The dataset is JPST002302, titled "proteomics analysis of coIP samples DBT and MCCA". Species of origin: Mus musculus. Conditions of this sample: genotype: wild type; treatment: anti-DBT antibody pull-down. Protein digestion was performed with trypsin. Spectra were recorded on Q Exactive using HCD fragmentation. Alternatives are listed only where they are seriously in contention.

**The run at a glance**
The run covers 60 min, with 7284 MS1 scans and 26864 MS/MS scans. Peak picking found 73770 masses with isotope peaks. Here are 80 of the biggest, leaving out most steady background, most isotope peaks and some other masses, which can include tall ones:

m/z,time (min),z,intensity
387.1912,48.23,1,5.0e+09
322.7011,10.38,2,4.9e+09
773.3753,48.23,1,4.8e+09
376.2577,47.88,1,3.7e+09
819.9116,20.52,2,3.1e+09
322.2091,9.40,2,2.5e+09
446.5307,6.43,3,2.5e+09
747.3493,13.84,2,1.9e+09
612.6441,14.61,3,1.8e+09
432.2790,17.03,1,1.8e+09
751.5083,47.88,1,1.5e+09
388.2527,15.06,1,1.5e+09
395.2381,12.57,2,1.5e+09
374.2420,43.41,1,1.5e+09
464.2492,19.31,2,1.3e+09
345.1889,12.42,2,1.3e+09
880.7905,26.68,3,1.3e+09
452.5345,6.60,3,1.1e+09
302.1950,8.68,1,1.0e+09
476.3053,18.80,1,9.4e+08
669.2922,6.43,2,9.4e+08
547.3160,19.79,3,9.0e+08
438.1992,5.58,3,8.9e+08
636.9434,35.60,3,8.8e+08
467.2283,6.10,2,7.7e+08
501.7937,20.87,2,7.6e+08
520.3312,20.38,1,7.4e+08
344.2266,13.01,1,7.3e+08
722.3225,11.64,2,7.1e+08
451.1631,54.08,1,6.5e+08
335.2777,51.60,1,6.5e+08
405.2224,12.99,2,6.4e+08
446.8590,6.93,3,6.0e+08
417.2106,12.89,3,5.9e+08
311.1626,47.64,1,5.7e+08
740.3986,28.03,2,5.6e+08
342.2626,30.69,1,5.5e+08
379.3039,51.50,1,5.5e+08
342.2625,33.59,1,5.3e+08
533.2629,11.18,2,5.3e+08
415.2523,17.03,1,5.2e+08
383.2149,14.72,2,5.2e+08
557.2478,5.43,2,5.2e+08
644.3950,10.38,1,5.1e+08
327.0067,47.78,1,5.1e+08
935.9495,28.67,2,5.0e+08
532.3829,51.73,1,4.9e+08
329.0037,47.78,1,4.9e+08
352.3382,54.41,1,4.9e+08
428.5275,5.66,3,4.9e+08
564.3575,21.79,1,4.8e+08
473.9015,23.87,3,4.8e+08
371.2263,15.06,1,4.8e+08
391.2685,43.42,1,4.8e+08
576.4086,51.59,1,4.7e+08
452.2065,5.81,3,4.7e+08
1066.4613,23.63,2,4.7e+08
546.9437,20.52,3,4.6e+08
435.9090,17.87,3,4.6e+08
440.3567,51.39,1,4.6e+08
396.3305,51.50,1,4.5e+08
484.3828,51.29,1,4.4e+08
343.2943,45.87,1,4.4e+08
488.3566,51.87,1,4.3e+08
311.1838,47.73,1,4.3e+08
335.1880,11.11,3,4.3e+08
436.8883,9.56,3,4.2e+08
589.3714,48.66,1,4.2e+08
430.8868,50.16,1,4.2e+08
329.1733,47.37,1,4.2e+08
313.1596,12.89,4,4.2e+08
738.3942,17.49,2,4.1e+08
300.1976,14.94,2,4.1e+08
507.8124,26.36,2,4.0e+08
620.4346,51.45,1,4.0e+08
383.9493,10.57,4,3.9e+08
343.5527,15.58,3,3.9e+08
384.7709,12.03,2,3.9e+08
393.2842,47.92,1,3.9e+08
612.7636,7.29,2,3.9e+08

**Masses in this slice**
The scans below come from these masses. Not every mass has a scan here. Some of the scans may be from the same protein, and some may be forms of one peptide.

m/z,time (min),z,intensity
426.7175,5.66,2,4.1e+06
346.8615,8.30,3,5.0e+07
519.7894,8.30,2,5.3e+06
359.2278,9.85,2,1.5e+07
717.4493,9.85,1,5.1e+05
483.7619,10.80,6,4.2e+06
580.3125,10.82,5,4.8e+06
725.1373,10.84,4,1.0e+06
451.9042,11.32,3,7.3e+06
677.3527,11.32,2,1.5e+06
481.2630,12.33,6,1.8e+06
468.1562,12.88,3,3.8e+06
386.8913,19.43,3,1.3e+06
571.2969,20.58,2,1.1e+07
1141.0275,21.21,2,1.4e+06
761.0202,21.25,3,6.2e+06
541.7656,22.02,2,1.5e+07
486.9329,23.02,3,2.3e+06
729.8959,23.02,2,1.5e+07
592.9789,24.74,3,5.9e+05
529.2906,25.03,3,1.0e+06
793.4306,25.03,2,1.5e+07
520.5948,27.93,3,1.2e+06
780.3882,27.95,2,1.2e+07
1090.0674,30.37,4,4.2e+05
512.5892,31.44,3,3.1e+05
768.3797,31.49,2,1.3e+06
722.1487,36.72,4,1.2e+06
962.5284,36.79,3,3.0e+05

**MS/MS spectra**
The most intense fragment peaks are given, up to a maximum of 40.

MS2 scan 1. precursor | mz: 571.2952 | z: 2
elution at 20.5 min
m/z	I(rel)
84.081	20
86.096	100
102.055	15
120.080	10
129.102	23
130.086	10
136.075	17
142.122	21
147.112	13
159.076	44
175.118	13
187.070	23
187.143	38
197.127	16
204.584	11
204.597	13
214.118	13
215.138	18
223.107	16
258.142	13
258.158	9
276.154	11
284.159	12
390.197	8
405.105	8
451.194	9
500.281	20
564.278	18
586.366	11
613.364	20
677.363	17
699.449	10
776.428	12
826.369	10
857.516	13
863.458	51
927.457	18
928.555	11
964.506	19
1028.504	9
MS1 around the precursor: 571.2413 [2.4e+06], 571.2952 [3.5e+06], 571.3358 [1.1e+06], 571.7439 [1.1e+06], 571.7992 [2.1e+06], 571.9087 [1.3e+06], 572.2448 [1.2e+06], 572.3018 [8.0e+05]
Peptide call: ITSYLLEM[Oxidation]R (confidence 0.90)
From: Titin (Ttn, A2ASS6)
Marked peaks: 86.096 (L/I immonium); 102.055 (E immonium); 136.075 (Y immonium); 175.118 (y1); 187.143 (a2); 197.127 (b2-H2O); 215.138 (b2); 284.159 (b3-H2O); 451.194 (y3); 500.281 (y4-CH4SO); 564.278 (y4); 613.364 (y5-CH4SO); 677.363 (y5); 776.428 (y6-CH4SO); 863.458 (y7-CH4SO); 927.457 (y7); 964.506 (y8-CH4SO); 1028.504 (y8)

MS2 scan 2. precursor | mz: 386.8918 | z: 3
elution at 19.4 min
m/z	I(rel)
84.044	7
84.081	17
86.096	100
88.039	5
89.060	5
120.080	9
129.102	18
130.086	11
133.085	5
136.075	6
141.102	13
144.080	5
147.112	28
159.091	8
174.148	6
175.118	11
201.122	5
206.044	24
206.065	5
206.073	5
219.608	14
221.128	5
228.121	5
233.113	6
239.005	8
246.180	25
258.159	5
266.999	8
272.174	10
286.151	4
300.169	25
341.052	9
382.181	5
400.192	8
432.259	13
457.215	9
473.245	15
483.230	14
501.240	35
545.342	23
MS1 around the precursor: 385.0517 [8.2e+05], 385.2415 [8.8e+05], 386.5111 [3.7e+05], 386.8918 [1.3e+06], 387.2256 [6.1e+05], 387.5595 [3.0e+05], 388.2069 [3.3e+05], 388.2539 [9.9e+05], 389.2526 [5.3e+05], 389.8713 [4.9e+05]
Peptide call: ERNTILWVK (confidence 0.99)
From: Titin (Ttn, A2ASS6)
Marked peaks: 84.044 (E-H2O immonium); 84.081 (K-NH3 immonium); 86.096 (L/I immonium); 129.102 (y1-H2O); 130.086 (y1-NH3); 147.112 (y1); 159.091 (W immonium); 246.180 (y2); 272.174 (int. LW-CO); 286.151 (b2); 300.169 (int. LW); 382.181 (b3-H2O); 400.192 (b3); 432.259 (y3); 473.245 (a4); 483.230 (b4-H2O); 501.240 (b4); 545.342 (y4)

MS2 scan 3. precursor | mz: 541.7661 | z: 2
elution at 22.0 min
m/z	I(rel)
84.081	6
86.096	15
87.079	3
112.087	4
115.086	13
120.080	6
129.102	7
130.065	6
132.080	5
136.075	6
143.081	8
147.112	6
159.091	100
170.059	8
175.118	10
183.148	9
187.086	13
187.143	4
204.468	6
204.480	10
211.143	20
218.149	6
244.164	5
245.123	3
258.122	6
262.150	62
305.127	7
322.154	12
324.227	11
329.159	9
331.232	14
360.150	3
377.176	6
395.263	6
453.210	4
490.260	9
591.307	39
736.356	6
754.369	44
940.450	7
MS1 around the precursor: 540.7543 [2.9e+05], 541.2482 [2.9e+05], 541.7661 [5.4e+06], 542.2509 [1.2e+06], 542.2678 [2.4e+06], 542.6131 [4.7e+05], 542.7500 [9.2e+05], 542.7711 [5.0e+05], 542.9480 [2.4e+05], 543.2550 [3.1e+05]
Peptide call: AAWYTIDSR (confidence 0.99)
From: Titin (Ttn, A2ASS6)
Marked peaks: 86.096 (L/I immonium); 112.087 (R-NH3 immonium); 115.086 (a2); 136.075 (Y immonium); 143.081 (b2); 159.091 (W immonium); 175.118 (y1); 245.123 (y2-NH3); 258.122 (int. AW); 262.150 (y2); 329.159 (b3); 360.150 (y3-NH3); 377.176 (y3); 490.260 (y4); 591.307 (y5); 736.356 (y6-H2O); 754.369 (y6); 940.450 (y7)

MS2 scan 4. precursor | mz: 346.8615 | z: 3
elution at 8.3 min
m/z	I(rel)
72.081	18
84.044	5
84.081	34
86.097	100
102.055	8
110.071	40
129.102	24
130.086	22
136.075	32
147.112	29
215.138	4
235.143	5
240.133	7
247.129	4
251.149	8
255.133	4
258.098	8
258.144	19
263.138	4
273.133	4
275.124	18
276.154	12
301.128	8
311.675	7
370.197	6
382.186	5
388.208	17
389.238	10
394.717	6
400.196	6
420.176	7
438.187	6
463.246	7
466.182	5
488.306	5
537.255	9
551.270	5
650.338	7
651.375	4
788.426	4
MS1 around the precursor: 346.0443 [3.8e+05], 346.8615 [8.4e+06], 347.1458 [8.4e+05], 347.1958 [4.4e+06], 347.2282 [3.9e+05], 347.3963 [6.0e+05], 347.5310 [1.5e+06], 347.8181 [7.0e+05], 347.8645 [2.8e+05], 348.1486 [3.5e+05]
Peptide call: IHHYVIEK (confidence 0.99)
From: Titin (Ttn, A2ASS6)
Marked peaks: 72.081 (V immonium); 84.044 (E-H2O immonium); 84.081 (K-NH3 immonium); 86.097 (L/I immonium); 102.055 (E immonium); 110.071 (H immonium); 129.102 (y1-H2O); 130.086 (y1-NH3); 136.075 (Y immonium); 147.112 (y1); 235.143 (int. YV-CO); 247.129 (int. HH-CO); 251.149 (b2); 258.144 (y2-H2O); 263.138 (int. YV); 273.133 (int. HY-CO); 275.124 (int. HH); 276.154 (y2); 301.128 (int. HY); 370.197 (b3-H2O); 388.208 (b3); 389.238 (y3); 394.717 (y6²⁺); 400.196 (int. HYV); 438.187 (int. HHY); 463.246 (y7²⁺); 488.306 (y4); 537.255 (int. HHYV); 551.270 (b4); 650.338 (b5); 651.375 (y5); 788.426 (y6)

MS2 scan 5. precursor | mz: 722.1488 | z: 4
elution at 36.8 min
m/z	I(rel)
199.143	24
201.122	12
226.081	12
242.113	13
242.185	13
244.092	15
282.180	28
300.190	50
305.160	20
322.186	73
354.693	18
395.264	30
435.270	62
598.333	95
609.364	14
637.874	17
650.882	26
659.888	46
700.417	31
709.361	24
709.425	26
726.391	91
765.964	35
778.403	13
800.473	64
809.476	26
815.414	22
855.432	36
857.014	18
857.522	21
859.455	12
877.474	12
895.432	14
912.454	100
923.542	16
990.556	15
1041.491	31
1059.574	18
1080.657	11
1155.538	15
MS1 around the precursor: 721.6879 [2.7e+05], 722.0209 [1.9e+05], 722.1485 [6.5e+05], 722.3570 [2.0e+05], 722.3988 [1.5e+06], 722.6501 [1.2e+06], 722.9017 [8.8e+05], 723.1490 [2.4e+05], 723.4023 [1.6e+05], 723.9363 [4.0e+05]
Peptide call: VVTLKPTVLEHTVISLNEGEQYLFR (confidence 0.99)
From: Titin (Ttn, A2ASS6)
Marked peaks: 199.143 (b2); 201.122 (int. VT); 226.081 (int. NE-H2O); 242.185 (int. LK); 244.092 (int. NE); 282.180 (b3-H2O); 300.190 (b3); 305.160 (y2-NH3); 322.186 (y2); 395.264 (b4-H2O); 435.270 (y3); 598.333 (y4); 609.364 (b11²⁺); 650.882 (b12-H2O²⁺); 659.888 (b12²⁺); 700.417 (b13-H2O²⁺); 709.361 (y5-NH3); 709.425 (b13²⁺); 726.391 (y5); 765.964 (b14²⁺); 800.473 (b15-H2O²⁺); 809.476 (b15²⁺); 855.432 (y6); 857.014 (b16-H2O²⁺); 857.522 (b16-H2O²⁺ isotope); 895.432 (y7-NH3); 912.454 (y7); 1041.491 (y8); 1080.657 (b10); 1155.538 (y9)

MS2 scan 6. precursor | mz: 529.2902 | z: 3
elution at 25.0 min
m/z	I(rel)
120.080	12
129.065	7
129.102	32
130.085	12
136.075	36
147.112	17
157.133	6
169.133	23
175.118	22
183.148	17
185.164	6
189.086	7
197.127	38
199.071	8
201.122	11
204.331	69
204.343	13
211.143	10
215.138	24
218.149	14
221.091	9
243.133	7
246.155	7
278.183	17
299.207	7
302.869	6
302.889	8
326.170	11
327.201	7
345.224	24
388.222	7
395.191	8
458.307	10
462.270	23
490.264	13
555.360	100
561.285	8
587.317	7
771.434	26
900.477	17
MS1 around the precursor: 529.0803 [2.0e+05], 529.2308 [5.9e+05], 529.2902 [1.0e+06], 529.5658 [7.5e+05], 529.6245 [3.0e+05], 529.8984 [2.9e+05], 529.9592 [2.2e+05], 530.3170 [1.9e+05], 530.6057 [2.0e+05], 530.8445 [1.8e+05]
Peptide call: YGLGVPVESEPIVAR (confidence 0.99)
From: Titin (Ttn, A2ASS6)
Marked peaks: 136.075 (Y immonium); 169.133 (int. VP-CO); 175.118 (y1); 183.148 (int. PI-CO); 197.127 (int. VP); 211.143 (int. PI); 221.091 (b2); 246.155 (y2); 278.183 (y5²⁺); 326.170 (int. PVE); 327.201 (int. GLGV); 345.224 (y3); 458.307 (y4); 462.270 (a5); 490.264 (b5); 555.360 (y5); 587.317 (b6); 771.434 (y7); 900.477 (y8)

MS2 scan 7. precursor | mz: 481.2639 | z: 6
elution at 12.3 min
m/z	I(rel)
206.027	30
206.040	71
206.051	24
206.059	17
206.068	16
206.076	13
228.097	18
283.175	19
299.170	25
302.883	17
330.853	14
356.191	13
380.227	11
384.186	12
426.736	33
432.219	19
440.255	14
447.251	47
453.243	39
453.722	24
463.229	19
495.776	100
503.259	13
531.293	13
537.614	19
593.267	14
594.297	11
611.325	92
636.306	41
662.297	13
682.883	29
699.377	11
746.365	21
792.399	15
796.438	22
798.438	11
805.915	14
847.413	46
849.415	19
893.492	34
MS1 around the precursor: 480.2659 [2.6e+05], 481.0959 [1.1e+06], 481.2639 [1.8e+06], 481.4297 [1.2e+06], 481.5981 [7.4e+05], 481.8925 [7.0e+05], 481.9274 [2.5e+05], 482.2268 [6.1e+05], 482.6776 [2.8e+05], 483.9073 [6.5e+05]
Peptide call: GTGKPSRPSKPTVAMDPIAPPGKPQNPR with an M+1 precursor (confidence 0.90)
From: Titin (Ttn, A2ASS6)
Marked peaks: 283.175 (int. GKP); 330.853 (y9³⁺); 380.227 (int. PPGK); 447.251 (y8²⁺); 495.776 (y9²⁺); 531.293 (y10²⁺); 537.614 (b16³⁺); 594.297 (y5-NH3); 611.325 (y5); 682.883 (b14²⁺); 796.438 (y7); 805.915 (b16²⁺); 893.492 (y8)

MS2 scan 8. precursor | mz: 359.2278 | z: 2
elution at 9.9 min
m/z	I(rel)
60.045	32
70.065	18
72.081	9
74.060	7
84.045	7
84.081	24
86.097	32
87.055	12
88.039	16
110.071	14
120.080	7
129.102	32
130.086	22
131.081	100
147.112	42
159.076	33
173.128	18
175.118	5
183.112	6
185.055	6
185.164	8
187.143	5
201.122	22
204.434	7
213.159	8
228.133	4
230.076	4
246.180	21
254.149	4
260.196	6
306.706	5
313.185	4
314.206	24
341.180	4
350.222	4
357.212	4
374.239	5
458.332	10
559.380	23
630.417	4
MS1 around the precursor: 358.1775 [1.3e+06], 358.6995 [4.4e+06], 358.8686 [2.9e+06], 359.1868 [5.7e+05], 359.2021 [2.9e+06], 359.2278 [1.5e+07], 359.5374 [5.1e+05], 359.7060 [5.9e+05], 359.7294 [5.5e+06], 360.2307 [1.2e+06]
Peptide call: SATVLVK (confidence 0.95)
From: Titin (Ttn, A2ASS6)
Marked peaks: 60.045 (a1); 72.081 (V immonium); 74.060 (T immonium); 84.081 (K-NH3 immonium); 86.097 (L/I immonium); 129.102 (y1-H2O); 130.086 (y1-NH3); 131.081 (a2); 147.112 (y1); 159.076 (b2); 173.128 (int. TV-CO); 183.112 (int. TV-H2O); 185.164 (int. VL-CO); 201.122 (int. TV); 213.159 (int. VL); 246.180 (y2); 306.706 (y6-H2O²⁺); 314.206 (int. TVL); 341.180 (b4-H2O); 350.222 (precursor-H2O²⁺); 458.332 (y4); 559.380 (y5); 630.417 (y6)

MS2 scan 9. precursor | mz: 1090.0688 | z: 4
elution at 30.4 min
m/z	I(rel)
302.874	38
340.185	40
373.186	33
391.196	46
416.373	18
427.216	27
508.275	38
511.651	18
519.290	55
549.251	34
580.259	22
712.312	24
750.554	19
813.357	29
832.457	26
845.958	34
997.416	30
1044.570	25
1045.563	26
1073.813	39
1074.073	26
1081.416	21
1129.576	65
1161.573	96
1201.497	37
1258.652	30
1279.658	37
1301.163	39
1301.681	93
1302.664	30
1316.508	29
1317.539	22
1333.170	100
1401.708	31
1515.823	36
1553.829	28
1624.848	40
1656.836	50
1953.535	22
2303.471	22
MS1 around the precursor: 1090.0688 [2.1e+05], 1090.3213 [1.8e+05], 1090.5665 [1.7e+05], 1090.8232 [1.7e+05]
Peptide call: FGVSKPLESVPIVAEHPFVPPSAPTRPEVYYVSANAM[Oxidation]SIR with an M+2 precursor (confidence 0.35); else FGVSKPLESVPIVAEHPFVP[Oxidation]PSAPTRPEVYYVSANAMSIR with an M+2 precursor (confidence 0.10)
Too few site-determining ions to place the modification firmly.
From: Titin (Ttn, A2ASS6), if the peptide is right
Marked peaks for the leading candidate: 340.185 (int. PLE); 373.186 (b4-H2O); 391.196 (b4); 427.216 (int. PLES); 519.290 (b5); 845.958 (b16²⁺); 1044.570 (b10); 1129.576 (y21-CH4SO²⁺); 1161.573 (y21²⁺); 1279.658 (y35³⁺); 1301.163 (y24-CH4SO²⁺); 1333.170 (y24²⁺); 1401.708 (y25²⁺)

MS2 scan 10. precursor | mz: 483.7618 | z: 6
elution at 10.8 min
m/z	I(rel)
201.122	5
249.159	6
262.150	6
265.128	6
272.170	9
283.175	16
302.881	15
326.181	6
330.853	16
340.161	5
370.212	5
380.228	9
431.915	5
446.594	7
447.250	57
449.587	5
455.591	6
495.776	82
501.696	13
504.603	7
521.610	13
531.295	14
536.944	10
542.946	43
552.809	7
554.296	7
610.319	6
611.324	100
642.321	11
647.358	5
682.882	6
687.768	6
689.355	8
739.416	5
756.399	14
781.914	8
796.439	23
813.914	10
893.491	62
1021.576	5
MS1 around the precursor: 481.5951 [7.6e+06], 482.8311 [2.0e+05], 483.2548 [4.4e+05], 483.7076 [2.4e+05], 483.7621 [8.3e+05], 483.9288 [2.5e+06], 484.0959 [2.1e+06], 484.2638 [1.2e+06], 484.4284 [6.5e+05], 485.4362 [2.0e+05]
Peptide call: GTGKPSRPSKPTVAM[Oxidation]DPIAPPGKPQNPR (confidence 0.90)
From: Titin (Ttn, A2ASS6)
Marked peaks: 201.122 (int. TV); 272.170 (y2); 283.175 (int. GKP); 326.181 (b4-H2O); 330.853 (y9³⁺); 340.161 (int. PQN); 370.212 (y6²⁺); 380.228 (int. PPGK); 431.915 (b13³⁺); 447.250 (y8²⁺); 455.591 (b14³⁺); 495.776 (y9²⁺); 504.603 (b15³⁺); 531.295 (y10²⁺); 542.946 (b16³⁺); 611.324 (y5); 647.358 (b13²⁺); 682.882 (b14²⁺); 739.416 (y6); 756.399 (b15²⁺); 796.439 (y7); 813.914 (b16²⁺); 893.491 (y8)

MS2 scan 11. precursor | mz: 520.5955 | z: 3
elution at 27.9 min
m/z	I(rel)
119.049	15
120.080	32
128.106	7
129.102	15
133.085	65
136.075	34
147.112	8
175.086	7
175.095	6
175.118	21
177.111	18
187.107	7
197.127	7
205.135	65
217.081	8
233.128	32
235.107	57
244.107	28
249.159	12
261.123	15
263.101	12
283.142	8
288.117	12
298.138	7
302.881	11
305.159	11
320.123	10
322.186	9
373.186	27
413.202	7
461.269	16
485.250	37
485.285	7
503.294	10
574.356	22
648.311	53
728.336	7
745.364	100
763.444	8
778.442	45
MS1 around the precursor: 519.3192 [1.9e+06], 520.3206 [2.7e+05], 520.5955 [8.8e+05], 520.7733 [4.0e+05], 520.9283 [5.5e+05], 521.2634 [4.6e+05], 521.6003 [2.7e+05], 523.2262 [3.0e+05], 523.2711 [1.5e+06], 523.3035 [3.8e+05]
Peptide call: VSELTEGVPYYFR (confidence 0.99)
From: Titin (Ttn, A2ASS6)
Marked peaks: 120.080 (F immonium); 136.075 (Y immonium); 175.118 (y1); 187.107 (b2); 288.117 (int. TEG); 298.138 (b3-H2O); 305.159 (y2-NH3); 322.186 (y2); 373.186 (y5²⁺); 485.250 (y3); 648.311 (y4); 728.336 (y5-NH3); 745.364 (y5)

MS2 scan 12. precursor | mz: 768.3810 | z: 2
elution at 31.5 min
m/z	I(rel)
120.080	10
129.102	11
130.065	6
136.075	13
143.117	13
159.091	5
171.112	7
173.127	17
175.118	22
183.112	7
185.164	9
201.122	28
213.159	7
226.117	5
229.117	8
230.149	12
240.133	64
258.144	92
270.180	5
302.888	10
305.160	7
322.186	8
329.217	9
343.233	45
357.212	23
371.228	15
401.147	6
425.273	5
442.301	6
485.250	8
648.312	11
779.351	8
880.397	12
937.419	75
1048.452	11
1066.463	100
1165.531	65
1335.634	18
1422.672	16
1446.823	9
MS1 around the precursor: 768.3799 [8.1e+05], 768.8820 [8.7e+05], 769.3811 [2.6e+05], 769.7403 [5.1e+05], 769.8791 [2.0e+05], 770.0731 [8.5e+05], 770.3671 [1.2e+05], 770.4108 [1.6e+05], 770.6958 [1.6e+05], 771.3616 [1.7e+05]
Peptide call: ISGLVEGTMYYFR (confidence 0.99)
From: Titin (Ttn, A2ASS6)
Marked peaks: 120.080 (F immonium); 136.075 (Y immonium); 143.117 (int. GL-CO); 171.112 (int. GL); 173.127 (a2); 175.118 (y1); 183.112 (b2-H2O); 185.164 (int. LV-CO); 201.122 (b2); 213.159 (int. LV); 229.117 (int. VE); 230.149 (a3); 240.133 (b3-H2O); 258.144 (b3); 270.180 (int. GLV); 305.160 (y2-NH3); 322.186 (y2); 343.233 (a4); 357.212 (int. SGLV); 371.228 (b4); 485.250 (y3); 648.312 (y4); 779.351 (y5); 880.397 (y6); 937.419 (y7); 1048.452 (y8-H2O); 1066.463 (y8); 1165.531 (y9); 1335.634 (y11); 1422.672 (y12)

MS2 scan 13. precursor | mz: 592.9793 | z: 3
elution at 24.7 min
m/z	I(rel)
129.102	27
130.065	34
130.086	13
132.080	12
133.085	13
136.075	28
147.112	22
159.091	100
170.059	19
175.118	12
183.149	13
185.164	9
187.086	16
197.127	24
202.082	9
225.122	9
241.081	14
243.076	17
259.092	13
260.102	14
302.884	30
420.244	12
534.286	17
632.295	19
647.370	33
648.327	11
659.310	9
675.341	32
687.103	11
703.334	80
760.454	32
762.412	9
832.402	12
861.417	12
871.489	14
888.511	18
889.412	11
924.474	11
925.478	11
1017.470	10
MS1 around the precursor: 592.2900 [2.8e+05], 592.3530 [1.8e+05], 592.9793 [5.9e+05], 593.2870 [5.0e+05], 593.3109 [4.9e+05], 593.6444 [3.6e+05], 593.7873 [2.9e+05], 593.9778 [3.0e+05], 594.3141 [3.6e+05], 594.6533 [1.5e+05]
Peptide call: RESGTTAWQLINSSVK (confidence 0.99)
From: Titin (Ttn, A2ASS6)
Marked peaks: 129.102 (y1-H2O); 130.086 (y1-NH3); 147.112 (y1); 159.091 (W immonium); 202.082 (int. NS); 420.244 (y4); 534.286 (y5); 632.295 (b6); 647.370 (y6); 675.341 (a7); 703.334 (b7); 760.454 (y7); 861.417 (a8); 871.489 (y8-NH3); 888.511 (y8); 889.412 (b8); 1017.470 (b9)

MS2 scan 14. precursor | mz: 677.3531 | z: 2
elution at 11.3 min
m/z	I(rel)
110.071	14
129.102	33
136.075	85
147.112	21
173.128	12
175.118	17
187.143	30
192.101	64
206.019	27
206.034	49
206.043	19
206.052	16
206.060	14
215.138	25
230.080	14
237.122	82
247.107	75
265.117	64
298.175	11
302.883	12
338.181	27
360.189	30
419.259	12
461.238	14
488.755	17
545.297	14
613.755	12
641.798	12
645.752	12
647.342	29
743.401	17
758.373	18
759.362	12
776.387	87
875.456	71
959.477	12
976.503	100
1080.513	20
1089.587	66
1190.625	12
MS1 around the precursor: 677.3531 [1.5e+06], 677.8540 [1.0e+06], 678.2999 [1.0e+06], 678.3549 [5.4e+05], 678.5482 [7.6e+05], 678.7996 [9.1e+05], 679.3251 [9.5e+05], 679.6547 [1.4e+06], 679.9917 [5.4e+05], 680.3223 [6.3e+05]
Peptide call: YTLTVENNSGKK (confidence 0.99)
From: Titin (Ttn, A2ASS6)
Marked peaks: 129.102 (y1-H2O); 136.075 (Y immonium); 147.112 (y1); 187.143 (int. TL-CO); 215.138 (int. TL); 237.122 (a2); 247.107 (b2-H2O); 265.117 (b2); 360.189 (b3-H2O); 419.259 (y4); 461.238 (b4-H2O); 488.755 (y9²⁺); 545.297 (y10²⁺); 647.342 (y6); 758.373 (y7-H2O); 759.362 (y7-NH3); 776.387 (y7); 875.456 (y8); 959.477 (y9-NH3); 976.503 (y9); 1089.587 (y10); 1190.625 (y11)

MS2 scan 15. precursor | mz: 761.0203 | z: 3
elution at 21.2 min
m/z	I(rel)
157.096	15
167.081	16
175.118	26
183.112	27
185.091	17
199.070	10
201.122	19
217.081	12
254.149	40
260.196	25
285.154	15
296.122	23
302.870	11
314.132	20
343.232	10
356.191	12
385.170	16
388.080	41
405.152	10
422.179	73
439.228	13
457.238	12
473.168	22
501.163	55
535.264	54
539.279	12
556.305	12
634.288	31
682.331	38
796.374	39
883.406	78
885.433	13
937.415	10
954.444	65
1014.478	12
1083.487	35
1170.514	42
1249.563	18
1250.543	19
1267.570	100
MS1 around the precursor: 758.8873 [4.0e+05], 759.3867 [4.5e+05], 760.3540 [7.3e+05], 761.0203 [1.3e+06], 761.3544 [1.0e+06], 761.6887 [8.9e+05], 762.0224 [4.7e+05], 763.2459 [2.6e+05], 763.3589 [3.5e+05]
Peptide call: VTAVNAAGNSEPSEASNFISC[Carbamidomethyl]R (confidence 0.99)
From: Titin (Ttn, A2ASS6)
Marked peaks: 157.096 (int. PS-CO); 167.081 (int. PS-H2O); 175.118 (y1); 183.112 (b2-H2O); 185.091 (int. PS); 199.070 (int. SE-H2O); 201.122 (b2); 217.081 (int. SE); 254.149 (b3-H2O); 285.154 (int. AVN); 296.122 (int. SEP-H2O); 314.132 (int. SEP); 356.191 (int. AVNA); 385.170 (int. PSEA); 405.152 (y3-NH3); 422.179 (y3); 535.264 (y4); 539.279 (b6-NH3); 556.305 (b6); 634.288 (y11²⁺); 682.331 (y5); 796.374 (y6); 883.406 (y7); 885.433 (b10); 937.415 (y8-NH3); 954.444 (y8); 1014.478 (b11); 1083.487 (y9); 1170.514 (y10); 1249.563 (y11-H2O); 1250.543 (y11-NH3); 1267.570 (y11)

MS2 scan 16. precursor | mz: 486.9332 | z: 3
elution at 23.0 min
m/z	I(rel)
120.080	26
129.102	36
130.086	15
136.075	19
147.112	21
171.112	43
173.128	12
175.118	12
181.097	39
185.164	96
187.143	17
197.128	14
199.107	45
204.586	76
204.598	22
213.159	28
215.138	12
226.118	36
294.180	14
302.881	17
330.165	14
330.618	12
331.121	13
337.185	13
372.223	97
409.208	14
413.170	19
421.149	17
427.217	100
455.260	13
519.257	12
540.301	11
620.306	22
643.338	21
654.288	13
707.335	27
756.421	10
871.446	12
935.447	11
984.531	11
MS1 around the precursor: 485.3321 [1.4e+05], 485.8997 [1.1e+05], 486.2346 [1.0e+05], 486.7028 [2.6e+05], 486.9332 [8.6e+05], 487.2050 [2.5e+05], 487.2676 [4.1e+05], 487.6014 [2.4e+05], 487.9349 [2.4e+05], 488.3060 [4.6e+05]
Peptide call: VLPTIDLSTM[Oxidation]PQK (confidence 0.99)
From: Titin (Ttn, A2ASS6)
Marked peaks: 129.102 (y1-H2O); 130.086 (y1-NH3); 147.112 (y1); 185.164 (a2); 213.159 (b2); 330.165 (int. TID); 372.223 (y3); 427.217 (int. PTID); 455.260 (y4-CH4SO); 519.257 (y4); 540.301 (int. PTIDL); 620.306 (y5); 643.338 (y6-CH4SO); 707.335 (y6); 756.421 (y7-CH4SO); 871.446 (y8-CH4SO); 935.447 (y8); 984.531 (y9-CH4SO)

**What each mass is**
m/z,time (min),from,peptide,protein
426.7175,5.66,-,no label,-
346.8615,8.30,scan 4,IHHYVIEK,Ttn
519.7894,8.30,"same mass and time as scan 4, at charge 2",IHHYVIEK,Ttn
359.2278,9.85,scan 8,SATVLVK,Ttn
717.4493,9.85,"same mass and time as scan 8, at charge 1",SATVLVK,Ttn
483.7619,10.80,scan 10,GTGKPSRPSKPTVAM[Oxidation]DPIAPPGKPQNPR,Ttn
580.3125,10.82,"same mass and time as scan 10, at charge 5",GTGKPSRPSKPTVAM[Oxidation]DPIAPPGKPQNPR,Ttn
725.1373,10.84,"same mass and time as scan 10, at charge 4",GTGKPSRPSKPTVAM[Oxidation]DPIAPPGKPQNPR,Ttn
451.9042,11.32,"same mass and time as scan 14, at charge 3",YTLTVENNSGKK,Ttn
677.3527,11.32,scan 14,YTLTVENNSGKK,Ttn
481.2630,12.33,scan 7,GTGKPSRPSKPTVAMDPIAPPGKPQNPR with an M+1 precursor,Ttn
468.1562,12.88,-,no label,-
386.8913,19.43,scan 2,ERNTILWVK,Ttn
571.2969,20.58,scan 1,ITSYLLEM[Oxidation]R,Ttn
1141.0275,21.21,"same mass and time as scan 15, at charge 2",VTAVNAAGNSEPSEASNFISC[Carbamidomethyl]R,Ttn
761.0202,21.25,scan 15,VTAVNAAGNSEPSEASNFISC[Carbamidomethyl]R,Ttn
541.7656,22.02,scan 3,AAWYTIDSR,Ttn
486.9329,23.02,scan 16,VLPTIDLSTM[Oxidation]PQK,Ttn
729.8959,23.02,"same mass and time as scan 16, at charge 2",VLPTIDLSTM[Oxidation]PQK,Ttn
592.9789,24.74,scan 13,RESGTTAWQLINSSVK,Ttn
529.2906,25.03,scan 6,YGLGVPVESEPIVAR,Ttn
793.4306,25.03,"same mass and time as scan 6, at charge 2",YGLGVPVESEPIVAR,Ttn
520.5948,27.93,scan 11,VSELTEGVPYYFR,Ttn
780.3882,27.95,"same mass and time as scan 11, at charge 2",VSELTEGVPYYFR,Ttn
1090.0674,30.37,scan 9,FGVSKPLESVPIVAEHPFVPPSAPTRPEVYYVSANAM[Oxidation]SIR with an M+2 precursor (only a guess),"Ttn, if the peptide is right"
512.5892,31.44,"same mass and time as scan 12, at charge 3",ISGLVEGTMYYFR,Ttn
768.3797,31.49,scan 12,ISGLVEGTMYYFR,Ttn
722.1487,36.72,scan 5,VVTLKPTVLEHTVISLNEGEQYLFR,Ttn
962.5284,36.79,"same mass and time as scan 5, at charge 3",VVTLKPTVLEHTVISLNEGEQYLFR,Ttn

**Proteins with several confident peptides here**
- Scans 1, 2, 3, 4, 5, 6, 7, 8, 10, 11, 12, 13, 14, 15 and 16: 14 peptides of Titin (Ttn, A2ASS6). These scans cover residues 30215-30226, 30269-30276, 30298-30310, 30366-30374, 30570-30585, 30670-30678, 31009-31023, 31104-31125, 31316-31322, 31387-31399, 31473-31497, 31523-31535, 31802-31829 and 32062-32070 of its 35213 residues. Scan 9 may belong here too.